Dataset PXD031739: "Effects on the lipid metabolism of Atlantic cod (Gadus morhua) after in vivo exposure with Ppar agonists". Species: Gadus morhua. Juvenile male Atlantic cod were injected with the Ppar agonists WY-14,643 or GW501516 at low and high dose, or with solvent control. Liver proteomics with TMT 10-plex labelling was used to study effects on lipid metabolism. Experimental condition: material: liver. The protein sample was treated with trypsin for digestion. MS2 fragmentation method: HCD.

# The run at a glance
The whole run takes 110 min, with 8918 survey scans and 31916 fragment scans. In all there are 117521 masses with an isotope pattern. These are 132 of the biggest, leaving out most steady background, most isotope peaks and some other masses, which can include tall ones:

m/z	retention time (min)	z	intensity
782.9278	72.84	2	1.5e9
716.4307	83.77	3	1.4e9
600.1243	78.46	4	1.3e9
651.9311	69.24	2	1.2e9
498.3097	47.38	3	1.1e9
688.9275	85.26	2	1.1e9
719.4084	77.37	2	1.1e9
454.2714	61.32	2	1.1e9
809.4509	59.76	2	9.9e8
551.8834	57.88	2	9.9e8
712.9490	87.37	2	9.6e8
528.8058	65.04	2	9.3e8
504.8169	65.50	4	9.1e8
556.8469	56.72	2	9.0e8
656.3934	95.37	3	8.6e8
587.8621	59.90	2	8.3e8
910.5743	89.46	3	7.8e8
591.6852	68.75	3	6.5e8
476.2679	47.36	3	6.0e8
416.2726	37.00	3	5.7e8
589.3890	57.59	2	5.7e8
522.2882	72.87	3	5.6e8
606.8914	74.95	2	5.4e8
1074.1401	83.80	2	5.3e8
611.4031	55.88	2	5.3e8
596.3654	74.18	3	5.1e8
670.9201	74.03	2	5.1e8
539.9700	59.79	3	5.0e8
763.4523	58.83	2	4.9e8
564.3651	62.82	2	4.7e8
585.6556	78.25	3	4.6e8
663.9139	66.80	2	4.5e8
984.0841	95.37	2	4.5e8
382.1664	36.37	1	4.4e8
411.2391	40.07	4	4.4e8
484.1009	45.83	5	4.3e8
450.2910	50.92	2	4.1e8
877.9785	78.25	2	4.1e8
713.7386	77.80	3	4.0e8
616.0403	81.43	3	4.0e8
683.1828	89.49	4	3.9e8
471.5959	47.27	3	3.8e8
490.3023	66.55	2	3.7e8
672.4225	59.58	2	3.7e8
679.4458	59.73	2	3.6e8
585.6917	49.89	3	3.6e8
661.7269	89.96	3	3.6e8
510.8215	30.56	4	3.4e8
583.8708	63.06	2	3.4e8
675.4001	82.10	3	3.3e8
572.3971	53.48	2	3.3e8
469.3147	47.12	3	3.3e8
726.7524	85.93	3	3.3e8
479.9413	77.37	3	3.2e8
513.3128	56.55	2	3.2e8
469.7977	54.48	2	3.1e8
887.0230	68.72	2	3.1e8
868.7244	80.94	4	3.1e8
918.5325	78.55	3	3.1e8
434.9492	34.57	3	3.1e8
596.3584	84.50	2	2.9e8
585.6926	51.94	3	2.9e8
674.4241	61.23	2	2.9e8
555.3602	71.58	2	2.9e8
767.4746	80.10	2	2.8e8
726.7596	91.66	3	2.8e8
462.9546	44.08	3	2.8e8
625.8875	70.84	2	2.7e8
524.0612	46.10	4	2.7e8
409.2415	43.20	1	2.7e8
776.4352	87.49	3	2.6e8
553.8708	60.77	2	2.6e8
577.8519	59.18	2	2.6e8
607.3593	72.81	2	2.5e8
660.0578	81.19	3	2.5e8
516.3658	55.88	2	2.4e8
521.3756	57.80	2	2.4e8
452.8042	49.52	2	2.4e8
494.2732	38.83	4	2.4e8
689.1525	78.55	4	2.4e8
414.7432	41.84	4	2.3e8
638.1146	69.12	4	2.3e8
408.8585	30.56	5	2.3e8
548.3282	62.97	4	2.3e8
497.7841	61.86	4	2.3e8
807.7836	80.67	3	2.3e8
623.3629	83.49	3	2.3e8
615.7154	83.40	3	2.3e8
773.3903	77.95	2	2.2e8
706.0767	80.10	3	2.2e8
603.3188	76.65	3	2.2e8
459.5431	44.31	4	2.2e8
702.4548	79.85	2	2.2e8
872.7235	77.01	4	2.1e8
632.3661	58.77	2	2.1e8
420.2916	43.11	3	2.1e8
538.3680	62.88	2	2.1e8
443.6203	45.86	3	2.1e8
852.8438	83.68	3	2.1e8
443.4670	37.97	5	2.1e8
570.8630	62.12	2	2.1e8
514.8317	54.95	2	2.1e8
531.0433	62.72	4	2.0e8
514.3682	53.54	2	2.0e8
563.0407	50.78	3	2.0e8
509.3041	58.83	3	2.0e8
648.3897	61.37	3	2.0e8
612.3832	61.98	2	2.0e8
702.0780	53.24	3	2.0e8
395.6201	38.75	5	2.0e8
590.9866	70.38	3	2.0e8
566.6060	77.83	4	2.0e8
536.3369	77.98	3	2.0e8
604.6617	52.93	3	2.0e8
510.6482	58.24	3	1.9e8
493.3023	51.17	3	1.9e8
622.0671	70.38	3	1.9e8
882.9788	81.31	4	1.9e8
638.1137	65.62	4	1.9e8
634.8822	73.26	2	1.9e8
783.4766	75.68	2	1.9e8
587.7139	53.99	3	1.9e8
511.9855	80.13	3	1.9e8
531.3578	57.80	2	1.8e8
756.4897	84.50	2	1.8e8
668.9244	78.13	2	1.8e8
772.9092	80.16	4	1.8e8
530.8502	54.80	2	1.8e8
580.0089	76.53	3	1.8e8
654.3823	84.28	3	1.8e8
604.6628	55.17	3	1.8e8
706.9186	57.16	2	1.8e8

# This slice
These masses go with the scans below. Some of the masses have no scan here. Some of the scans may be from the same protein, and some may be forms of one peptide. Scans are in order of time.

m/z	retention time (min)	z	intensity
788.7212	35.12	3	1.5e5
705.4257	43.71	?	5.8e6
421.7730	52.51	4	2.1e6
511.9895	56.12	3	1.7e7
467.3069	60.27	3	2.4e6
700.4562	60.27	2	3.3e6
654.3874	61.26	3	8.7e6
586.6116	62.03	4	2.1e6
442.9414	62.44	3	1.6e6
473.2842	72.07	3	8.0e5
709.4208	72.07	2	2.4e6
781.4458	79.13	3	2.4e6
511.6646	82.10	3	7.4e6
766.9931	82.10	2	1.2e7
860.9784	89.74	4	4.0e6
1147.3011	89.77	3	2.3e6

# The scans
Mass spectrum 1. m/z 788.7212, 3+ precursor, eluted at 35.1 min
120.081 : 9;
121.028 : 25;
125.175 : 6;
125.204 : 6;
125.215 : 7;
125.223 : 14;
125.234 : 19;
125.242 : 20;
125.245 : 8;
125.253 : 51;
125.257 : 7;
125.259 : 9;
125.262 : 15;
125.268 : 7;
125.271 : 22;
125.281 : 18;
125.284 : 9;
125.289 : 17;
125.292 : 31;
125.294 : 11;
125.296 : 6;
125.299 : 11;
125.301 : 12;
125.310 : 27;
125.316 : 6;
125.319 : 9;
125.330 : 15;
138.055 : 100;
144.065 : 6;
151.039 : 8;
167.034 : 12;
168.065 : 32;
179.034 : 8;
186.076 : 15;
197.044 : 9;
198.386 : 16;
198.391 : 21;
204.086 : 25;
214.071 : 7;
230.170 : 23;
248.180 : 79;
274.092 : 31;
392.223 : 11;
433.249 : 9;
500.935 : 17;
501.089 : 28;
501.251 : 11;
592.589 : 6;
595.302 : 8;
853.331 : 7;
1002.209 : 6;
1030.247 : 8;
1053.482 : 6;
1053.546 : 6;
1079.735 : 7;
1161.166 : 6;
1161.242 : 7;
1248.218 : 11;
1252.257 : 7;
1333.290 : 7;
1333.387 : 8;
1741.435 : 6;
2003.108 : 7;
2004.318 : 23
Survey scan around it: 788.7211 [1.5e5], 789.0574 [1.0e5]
Ranked matches: unidentified

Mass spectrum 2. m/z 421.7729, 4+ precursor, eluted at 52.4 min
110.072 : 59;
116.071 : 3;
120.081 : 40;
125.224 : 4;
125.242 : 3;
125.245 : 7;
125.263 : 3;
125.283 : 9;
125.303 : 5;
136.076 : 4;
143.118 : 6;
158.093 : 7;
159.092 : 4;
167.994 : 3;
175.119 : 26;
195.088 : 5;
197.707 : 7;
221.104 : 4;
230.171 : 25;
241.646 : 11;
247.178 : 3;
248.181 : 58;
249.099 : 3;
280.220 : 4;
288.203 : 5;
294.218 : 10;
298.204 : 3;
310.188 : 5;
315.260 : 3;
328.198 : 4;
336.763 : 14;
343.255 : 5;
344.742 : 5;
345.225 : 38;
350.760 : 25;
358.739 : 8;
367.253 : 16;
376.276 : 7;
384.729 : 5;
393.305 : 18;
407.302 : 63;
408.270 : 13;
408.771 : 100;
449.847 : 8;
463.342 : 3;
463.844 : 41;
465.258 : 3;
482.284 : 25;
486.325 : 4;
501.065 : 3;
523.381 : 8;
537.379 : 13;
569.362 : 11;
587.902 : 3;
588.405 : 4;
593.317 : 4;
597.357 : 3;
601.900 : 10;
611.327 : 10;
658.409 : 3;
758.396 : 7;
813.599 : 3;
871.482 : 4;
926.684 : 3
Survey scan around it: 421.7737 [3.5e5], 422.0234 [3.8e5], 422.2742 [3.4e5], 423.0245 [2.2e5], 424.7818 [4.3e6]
Ranked matches:
* [TMT6plex]-K[TMT6plex]LLLFEHGIR	99%
From: acetyl-CoA carboxylase (A0A8C5B1I9)
Matched peaks:
ion	m/z
y1	175.12
y2	288.20
y3	345.23
y4	482.28
y4²⁺	241.65
y5	611.33
y6	758.40
y7	871.48
b1²⁺	294.22
b2²⁺	350.76
b3	813.60
b3²⁺	407.30
b4	926.68
b4²⁺	463.84
b5²⁺	537.38
b6²⁺	601.90
y1-NH3	158.09
y3-NH3	328.20
y4-NH3	465.26
y5-H2O	593.32
int. HG	195.09
imm H	110.07
imm F	120.08
cleaved tag	230.17

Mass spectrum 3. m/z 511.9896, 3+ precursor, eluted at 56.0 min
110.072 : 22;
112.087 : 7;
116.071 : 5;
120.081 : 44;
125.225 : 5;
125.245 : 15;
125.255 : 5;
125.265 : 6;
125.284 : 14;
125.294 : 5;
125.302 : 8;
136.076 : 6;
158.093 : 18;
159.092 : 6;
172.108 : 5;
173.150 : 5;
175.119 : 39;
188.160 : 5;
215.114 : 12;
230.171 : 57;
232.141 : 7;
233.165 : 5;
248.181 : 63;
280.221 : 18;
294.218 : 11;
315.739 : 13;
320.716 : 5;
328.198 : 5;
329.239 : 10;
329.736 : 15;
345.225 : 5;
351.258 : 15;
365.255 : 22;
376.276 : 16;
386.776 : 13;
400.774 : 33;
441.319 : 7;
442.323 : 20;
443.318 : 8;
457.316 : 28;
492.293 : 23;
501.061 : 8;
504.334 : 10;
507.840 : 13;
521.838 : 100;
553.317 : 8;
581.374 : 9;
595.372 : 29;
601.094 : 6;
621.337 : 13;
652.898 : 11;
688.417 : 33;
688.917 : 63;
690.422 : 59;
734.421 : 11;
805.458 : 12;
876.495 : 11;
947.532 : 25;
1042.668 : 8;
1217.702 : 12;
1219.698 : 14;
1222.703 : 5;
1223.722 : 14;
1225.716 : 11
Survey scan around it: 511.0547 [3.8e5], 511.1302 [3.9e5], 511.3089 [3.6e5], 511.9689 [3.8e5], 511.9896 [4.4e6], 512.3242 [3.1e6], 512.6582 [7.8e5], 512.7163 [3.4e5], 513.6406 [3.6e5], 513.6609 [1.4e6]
Ranked matches:
* [TMT6plex]-K[TMT6plex]AAALEFLGR	99%
From: Stress-induced-phosphoprotein 1 (stip1, A0A8C5AZP9)
Matched peaks:
ion	m/z
y1	175.12
y2	232.14
y3	345.23
y4	492.29
y5	621.34
y6	734.42
y7	805.46
y8	876.50
y9	947.53
b1²⁺	294.22
b2²⁺	329.74
b3²⁺	365.26
b4²⁺	400.77
b5²⁺	457.32
b6	1042.67
b6²⁺	521.84
b7²⁺	595.37
y1-NH3	158.09
y2-NH3	215.11
y3-NH3	328.20
imm R-NH3	112.09
imm F	120.08
cleaved tag	230.17

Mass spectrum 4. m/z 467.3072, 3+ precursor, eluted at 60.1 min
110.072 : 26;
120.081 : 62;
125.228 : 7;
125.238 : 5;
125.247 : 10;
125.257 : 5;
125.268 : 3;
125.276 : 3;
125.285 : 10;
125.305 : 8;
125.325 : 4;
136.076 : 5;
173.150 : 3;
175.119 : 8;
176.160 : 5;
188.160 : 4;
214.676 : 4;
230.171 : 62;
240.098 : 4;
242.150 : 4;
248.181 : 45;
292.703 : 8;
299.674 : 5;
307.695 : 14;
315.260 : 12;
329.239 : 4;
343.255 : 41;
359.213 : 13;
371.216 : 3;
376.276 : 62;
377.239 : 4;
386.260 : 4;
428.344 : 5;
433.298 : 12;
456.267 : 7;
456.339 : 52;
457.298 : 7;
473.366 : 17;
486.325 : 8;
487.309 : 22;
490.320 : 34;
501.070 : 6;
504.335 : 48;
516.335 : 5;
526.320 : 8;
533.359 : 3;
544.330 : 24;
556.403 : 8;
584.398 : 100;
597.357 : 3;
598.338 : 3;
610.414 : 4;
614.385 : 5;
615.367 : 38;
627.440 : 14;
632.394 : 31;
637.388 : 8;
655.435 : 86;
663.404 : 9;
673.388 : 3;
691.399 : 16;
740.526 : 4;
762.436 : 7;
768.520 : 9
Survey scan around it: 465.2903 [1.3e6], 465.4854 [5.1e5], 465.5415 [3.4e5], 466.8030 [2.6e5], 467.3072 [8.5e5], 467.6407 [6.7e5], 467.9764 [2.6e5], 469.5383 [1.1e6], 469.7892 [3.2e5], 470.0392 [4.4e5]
Ranked matches:
* [TMT6plex]-LIQALQQK[TMT6plex]	99%
From: Ribosome binding protein 1b (A0A8C4ZAC6)
Matched peaks:
ion	m/z
y1	376.28
y2	504.34
y3	632.39
b1	343.26
b2	456.34
b3	584.40
b4	655.44
b5	768.52
y2-H2O	486.33
y2-NH3	487.31
y3-H2O	614.39
y3-NH3	615.37
a1	315.26
a2	428.34
a3	556.40
a4	627.44
a5	740.53
int. IQ	242.15
cleaved tag	230.17

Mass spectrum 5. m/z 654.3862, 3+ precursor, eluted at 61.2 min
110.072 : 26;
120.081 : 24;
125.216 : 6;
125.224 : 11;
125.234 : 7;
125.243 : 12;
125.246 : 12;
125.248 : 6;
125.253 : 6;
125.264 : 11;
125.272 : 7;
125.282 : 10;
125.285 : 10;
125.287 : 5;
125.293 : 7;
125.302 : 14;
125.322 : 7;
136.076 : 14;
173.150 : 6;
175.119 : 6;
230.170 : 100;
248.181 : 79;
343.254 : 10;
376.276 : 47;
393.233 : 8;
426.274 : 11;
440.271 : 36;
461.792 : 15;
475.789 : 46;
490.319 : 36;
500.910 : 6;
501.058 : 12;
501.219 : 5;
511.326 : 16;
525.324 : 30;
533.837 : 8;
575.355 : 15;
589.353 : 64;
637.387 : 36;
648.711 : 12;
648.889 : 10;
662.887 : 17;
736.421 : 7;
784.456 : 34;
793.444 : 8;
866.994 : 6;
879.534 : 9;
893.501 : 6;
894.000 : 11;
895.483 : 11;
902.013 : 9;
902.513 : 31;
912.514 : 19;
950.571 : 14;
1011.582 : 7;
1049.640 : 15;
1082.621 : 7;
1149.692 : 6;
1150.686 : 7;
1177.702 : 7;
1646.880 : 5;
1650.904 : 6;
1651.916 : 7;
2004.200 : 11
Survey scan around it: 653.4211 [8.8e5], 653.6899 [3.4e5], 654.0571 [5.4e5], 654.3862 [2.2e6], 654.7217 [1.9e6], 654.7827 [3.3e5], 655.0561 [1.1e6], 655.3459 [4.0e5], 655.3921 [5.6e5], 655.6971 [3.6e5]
Ranked matches:
* [TMT6plex]-YK[TMT6plex]EAVQFFNK[TMT6plex]	99%
From: Stress-induced-phosphoprotein 1 (stip1, A0A8C5AZP9)
Matched peaks:
ion	m/z
y1	376.28
y2	490.32
y3	637.39
y4	784.46
y5	912.51
y6	1011.58
y7	1082.62
b1	393.23
b3	879.53
b3²⁺	440.27
b4	950.57
b4²⁺	475.79
b5	1049.64
b5²⁺	525.32
b6	1177.70
b6²⁺	589.35
b7²⁺	662.89
b8²⁺	736.42
b9²⁺	793.44
y5-NH3	895.48
parent-NH3³⁺	648.71
imm F	120.08
imm Y	136.08
cleaved tag	230.17

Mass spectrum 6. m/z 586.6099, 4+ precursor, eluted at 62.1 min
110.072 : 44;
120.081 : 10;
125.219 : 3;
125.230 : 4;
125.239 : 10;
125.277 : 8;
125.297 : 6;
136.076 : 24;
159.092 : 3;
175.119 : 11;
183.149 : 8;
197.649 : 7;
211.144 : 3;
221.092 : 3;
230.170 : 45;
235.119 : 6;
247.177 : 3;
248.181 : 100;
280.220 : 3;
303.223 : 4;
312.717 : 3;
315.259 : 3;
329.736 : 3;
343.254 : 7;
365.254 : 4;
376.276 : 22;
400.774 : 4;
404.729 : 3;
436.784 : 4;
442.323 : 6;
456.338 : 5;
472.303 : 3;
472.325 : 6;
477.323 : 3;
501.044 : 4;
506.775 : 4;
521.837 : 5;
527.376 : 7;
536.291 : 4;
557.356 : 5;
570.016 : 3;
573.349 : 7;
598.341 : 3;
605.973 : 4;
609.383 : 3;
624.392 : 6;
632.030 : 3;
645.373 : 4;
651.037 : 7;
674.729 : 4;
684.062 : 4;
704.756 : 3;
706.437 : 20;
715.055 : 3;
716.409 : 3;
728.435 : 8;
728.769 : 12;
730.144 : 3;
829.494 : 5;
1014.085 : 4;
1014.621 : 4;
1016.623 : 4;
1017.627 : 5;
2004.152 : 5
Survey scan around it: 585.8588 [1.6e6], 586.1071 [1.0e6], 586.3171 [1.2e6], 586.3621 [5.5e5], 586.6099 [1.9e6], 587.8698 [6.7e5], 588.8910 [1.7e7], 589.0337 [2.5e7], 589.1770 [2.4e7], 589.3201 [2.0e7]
Ranked matches:
* [TMT6plex]-K[TMT6plex]AAALEAMK[TMT6plex]DFTK[TMT6plex] with an M+3 precursor	90%
From: Stress-induced-phosphoprotein 1 (stip1, A0A8C5AZP9)
Matched peaks:
ion	m/z
y1	376.28
y2	477.32
y3	624.39
b2²⁺	329.74
b3²⁺	365.25
b4²⁺	400.77
b6²⁺	521.84
b7²⁺	557.36
imm F	120.08
cleaved tag	230.17

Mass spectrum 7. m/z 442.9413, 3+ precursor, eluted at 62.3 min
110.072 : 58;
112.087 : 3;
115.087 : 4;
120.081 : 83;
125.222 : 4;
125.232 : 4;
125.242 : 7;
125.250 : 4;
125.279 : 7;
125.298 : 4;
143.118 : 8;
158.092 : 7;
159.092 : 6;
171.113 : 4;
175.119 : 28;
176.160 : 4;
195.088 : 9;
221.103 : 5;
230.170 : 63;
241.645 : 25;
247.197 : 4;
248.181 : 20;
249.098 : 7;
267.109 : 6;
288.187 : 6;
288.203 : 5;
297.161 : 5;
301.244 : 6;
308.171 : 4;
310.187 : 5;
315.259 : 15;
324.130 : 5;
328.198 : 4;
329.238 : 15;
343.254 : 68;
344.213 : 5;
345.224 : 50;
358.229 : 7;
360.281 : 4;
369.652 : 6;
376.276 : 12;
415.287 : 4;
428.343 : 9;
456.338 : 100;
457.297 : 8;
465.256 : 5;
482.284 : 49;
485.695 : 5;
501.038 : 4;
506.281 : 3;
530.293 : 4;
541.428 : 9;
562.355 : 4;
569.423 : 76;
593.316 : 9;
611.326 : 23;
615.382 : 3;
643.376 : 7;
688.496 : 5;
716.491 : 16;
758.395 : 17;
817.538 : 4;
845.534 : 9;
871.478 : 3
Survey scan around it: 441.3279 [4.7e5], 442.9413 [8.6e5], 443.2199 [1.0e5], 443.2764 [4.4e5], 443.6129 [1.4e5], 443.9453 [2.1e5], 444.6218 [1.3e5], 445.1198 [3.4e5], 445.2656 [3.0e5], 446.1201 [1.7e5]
Against scan 2, this peptide measures about 357.26 Da lighter. The peaks in common include that scan's y1, y2, y3, y4, y4²⁺, y5, y6 and y7. Moved by the same mass: scan 2's b3 to 456.34 (b2 here), b4 to 569.42 (b3 here).
Ranked matches:
* [TMT6plex]-LLLFEHGIR	99%
From: acetyl-CoA carboxylase (A0A8C5B1I9)
Matched peaks:
ion	m/z
y1	175.12
y2	288.20
y3	345.22
y4	482.28
y4²⁺	241.65
y5	611.33
y6	758.40
y7	871.48
b1	343.25
b2	456.34
b3	569.42
b4	716.49
b5	845.53
y1-NH3	158.09
y3-NH3	328.20
y4-NH3	465.26
y5-H2O	593.32
y5-H2O²⁺	297.16
a1	315.26
a2	428.34
a3	541.43
a4	688.50
a5	817.54
int. GI-CO	143.12
int. GI	171.11
int. HG	195.09
int. EH-H2O	249.10
int. EH	267.11
int. HGI	308.17
int. EHG	324.13
imm H	110.07
imm R-NH3	112.09
imm F	120.08
cleaved tag	230.17

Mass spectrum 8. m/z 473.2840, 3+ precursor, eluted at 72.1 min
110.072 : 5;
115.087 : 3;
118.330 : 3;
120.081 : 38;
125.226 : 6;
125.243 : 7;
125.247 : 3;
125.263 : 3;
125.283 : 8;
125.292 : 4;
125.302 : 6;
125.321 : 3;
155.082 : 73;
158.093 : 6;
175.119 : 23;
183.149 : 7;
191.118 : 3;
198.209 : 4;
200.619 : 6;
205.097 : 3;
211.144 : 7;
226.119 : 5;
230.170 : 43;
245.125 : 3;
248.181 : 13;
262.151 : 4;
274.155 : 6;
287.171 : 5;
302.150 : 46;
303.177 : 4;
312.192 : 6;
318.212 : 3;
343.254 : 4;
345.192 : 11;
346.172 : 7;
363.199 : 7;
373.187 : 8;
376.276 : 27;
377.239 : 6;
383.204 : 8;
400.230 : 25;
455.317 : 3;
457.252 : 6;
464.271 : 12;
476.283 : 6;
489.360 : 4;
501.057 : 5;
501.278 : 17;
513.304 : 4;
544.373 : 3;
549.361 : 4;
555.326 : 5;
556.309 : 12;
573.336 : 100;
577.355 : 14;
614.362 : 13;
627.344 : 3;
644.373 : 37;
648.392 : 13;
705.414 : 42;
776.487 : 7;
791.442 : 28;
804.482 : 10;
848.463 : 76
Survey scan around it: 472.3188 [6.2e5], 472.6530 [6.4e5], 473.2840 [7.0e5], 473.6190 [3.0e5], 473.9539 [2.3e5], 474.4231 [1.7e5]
Ranked matches:
* [TMT6plex]-FSLAGVITPGAR	99%
From: Vitellogenin domain-containing protein (apoba, A0A8C4ZQG1)
Matched peaks:
ion	m/z
y1	175.12
y3	303.18
y4	400.23
y4²⁺	200.62
y5	501.28
y6	614.36
b1	377.24
b2	464.27
b3	577.36
b4	648.39
b5	705.41
b6	804.48
y1-NH3	158.09
y4-NH3	383.20
a3	549.36
a6	776.49
int. PGA	226.12
int. ITP	312.19
imm F	120.08
cleaved tag	230.17

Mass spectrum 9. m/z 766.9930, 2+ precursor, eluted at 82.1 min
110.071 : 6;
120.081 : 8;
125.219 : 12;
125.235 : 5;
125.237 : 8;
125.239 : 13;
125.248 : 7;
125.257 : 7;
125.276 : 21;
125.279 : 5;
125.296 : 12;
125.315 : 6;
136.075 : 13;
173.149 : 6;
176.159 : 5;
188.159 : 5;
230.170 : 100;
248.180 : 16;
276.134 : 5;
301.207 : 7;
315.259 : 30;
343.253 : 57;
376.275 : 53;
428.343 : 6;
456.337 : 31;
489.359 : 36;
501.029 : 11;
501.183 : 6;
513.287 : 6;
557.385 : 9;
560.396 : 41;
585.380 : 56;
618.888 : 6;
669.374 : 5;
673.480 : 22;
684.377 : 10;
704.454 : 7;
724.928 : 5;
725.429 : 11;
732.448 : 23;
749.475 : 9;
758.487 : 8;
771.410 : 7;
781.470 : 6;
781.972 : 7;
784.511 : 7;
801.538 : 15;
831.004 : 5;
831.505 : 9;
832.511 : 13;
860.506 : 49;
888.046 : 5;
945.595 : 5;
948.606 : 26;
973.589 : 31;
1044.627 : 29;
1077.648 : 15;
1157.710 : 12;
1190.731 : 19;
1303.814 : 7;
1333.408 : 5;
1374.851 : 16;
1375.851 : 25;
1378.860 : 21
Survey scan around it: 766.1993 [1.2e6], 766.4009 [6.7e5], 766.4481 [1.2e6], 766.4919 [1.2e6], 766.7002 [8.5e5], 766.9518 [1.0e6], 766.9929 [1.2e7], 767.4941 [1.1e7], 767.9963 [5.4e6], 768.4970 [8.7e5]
Ranked matches:
* [TMT6plex]-LLEFQLALK[TMT6plex]	99%
From: Stress-induced-phosphoprotein 1 (stip1, A0A8C5AZP9)
Matched peaks:
ion	m/z
y1	376.28
y2	489.36
y3	560.40
y4	673.48
y5	801.54
y6	948.61
y7	1077.65
y8	1190.73
b1	343.25
b2	456.34
b3	585.38
b4	732.45
b5	860.51
b6	973.59
b7	1044.63
b8	1157.71
y5-NH3	784.51
a1	315.26
a2	428.34
a3	557.39
a4	704.45
a5	832.51
a6	945.60
int. FQ	276.13
imm F	120.08
cleaved tag	230.17

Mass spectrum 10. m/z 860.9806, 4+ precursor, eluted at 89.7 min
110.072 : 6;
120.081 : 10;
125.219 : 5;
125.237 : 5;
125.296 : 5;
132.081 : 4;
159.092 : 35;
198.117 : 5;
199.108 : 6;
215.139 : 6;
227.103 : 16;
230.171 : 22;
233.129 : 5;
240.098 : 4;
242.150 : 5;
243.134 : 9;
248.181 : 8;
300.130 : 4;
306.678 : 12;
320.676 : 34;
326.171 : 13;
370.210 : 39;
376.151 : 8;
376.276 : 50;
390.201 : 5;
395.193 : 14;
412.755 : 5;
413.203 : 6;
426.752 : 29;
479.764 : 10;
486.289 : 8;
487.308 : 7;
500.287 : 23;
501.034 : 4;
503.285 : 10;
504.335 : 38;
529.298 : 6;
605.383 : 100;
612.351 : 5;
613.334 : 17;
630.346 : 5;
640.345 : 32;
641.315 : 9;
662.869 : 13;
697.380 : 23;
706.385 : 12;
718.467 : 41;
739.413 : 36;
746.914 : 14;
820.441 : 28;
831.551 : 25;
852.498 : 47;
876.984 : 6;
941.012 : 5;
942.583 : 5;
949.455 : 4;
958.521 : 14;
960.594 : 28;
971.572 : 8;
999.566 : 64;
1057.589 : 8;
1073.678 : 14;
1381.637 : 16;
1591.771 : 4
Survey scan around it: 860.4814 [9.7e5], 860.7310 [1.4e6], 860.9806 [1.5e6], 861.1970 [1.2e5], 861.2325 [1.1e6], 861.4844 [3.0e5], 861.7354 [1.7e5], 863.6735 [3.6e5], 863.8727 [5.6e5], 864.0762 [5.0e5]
Ranked matches:
* [TMT6plex]-C[Carbamidomethyl]LHVLFPEVSVELQQGNWLELITQK[TMT6plex] with an M+2 precursor	95%
From: Ribosome binding protein 1b (A0A8C4ZAC6)
Matched peaks:
ion	m/z
y1	376.28
y2	504.34
y3	605.38
y4	718.47
y5	831.55
y6	960.59
y7	1073.68
b1	390.20
b2	503.29
b3	640.35
b3²⁺	320.68
b4	739.41
b4²⁺	370.21
b5	852.50
b5²⁺	426.75
b6	999.57
b6²⁺	500.29
b8²⁺	613.33
b9²⁺	662.87
b10²⁺	706.39
b12²⁺	820.44
b13²⁺	876.98
b14²⁺	941.01
y2-NH3	487.31
y6-H2O	942.58
b10-H2O²⁺	697.38
b11-H2O²⁺	746.91
a3	612.35
a6	971.57
int. PE-CO	199.11
int. IT	215.14
int. PE	227.10
int. LQ	242.15
int. EL	243.13
int. QGN	300.13
int. PEV	326.17
int. PEVS	413.20
int. PEVSVE	641.32
imm H	110.07
imm F	120.08
imm W	159.09
cleaved tag	230.17

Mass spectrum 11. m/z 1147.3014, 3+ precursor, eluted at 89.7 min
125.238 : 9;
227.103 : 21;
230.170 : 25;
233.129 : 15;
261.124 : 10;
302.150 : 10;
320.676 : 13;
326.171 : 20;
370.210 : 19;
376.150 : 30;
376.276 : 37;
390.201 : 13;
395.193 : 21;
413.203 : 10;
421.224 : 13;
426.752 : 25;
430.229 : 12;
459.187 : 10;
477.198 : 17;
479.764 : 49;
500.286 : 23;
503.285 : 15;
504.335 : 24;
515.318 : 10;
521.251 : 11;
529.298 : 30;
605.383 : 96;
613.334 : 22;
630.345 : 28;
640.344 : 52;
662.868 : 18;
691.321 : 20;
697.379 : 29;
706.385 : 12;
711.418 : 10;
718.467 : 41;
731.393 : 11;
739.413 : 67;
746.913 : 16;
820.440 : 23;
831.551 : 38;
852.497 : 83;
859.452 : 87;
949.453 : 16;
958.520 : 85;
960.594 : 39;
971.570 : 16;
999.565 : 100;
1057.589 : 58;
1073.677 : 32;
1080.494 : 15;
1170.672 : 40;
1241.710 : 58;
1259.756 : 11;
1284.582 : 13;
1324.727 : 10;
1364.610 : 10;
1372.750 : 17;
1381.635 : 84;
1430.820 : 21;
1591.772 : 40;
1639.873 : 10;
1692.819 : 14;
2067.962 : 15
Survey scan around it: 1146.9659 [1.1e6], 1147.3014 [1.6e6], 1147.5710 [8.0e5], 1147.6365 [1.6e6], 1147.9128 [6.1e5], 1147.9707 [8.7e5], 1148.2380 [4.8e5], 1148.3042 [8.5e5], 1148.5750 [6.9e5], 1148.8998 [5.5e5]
Ranked matches:
* [TMT6plex]-C[Carbamidomethyl]LHVLFPEVSVELQQGNWLELITQK[TMT6plex] with an M+1 precursor	98%
From: Ribosome binding protein 1b (A0A8C4ZAC6)
Matched peaks:
ion	m/z
y1	376.28
y2	504.34
y3	605.38
y4	718.47
y5	831.55
y6	960.59
y7	1073.68
y8	1259.76
y10	1430.82
b1	390.20
b2	503.29
b3	640.34
b3²⁺	320.68
b4	739.41
b4²⁺	370.21
b5	852.50
b5²⁺	426.75
b6	999.57
b6²⁺	500.29
b8²⁺	613.33
b9	1324.73
b9²⁺	662.87
b10²⁺	706.39
b12	1639.87
b12²⁺	820.44
b10-H2O²⁺	697.38
b11-H2O²⁺	746.91
a4	711.42
a6	971.57
int. PE	227.10
int. PEV	326.17
int. PEVS	413.20
cleaved tag	230.17

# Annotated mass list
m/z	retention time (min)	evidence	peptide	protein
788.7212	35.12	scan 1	unknown	-
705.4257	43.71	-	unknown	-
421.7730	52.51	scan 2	[TMT6plex]-K[TMT6plex]LLLFEHGIR	acetyl-CoA carboxylase (A0A8C5B1I9)
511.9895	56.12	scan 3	[TMT6plex]-K[TMT6plex]AAALEFLGR	stip1
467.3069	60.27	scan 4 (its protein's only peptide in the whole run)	[TMT6plex]-LIQALQQK[TMT6plex]	Ribosome binding protein 1b (A0A8C4ZAC6) (rests on one peptide)
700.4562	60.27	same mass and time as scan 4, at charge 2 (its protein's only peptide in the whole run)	[TMT6plex]-LIQALQQK[TMT6plex]	Ribosome binding protein 1b (A0A8C4ZAC6) (rests on one peptide)
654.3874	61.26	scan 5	[TMT6plex]-YK[TMT6plex]EAVQFFNK[TMT6plex]	stip1
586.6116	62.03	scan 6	[TMT6plex]-K[TMT6plex]AAALEAMK[TMT6plex]DFTK[TMT6plex] with an M+3 precursor	stip1
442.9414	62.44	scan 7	[TMT6plex]-LLLFEHGIR	acetyl-CoA carboxylase (A0A8C5B1I9)
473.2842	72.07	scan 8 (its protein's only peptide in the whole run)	[TMT6plex]-FSLAGVITPGAR	apoba (rests on one peptide)
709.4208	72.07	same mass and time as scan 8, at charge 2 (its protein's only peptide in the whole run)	[TMT6plex]-FSLAGVITPGAR	apoba (rests on one peptide)
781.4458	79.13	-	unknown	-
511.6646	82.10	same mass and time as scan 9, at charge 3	[TMT6plex]-LLEFQLALK[TMT6plex]	stip1
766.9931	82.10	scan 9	[TMT6plex]-LLEFQLALK[TMT6plex]	stip1
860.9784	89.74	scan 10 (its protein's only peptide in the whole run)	[TMT6plex]-C[Carbamidomethyl]LHVLFPEVSVELQQGNWLELITQK[TMT6plex] with an M+2 precursor	Ribosome binding protein 1b (A0A8C4ZAC6) (rests on one peptide)
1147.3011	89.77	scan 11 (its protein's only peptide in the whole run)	[TMT6plex]-C[Carbamidomethyl]LHVLFPEVSVELQQGNWLELITQK[TMT6plex] with an M+1 precursor	Ribosome binding protein 1b (A0A8C4ZAC6) (rests on one peptide)

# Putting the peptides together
- Scans 2 and 7: 2 peptides of acetyl-CoA carboxylase (A0A8C5B1I9). These scans cover residues 1364-1373 of its 2395 residues.
- Scans 3, 5, 6 and 9: 4 peptides of Stress-induced-phosphoprotein 1 (stip1, A0A8C5AZP9). These scans cover residues 80-89, 317-326, 408-416 and 435-447 of its 544 residues.
- Scans 4, 10 and 11: 2 peptides of Ribosome binding protein 1b (A0A8C4ZAC6). These scans cover residues 261-268 and 699-723 of its 870 residues.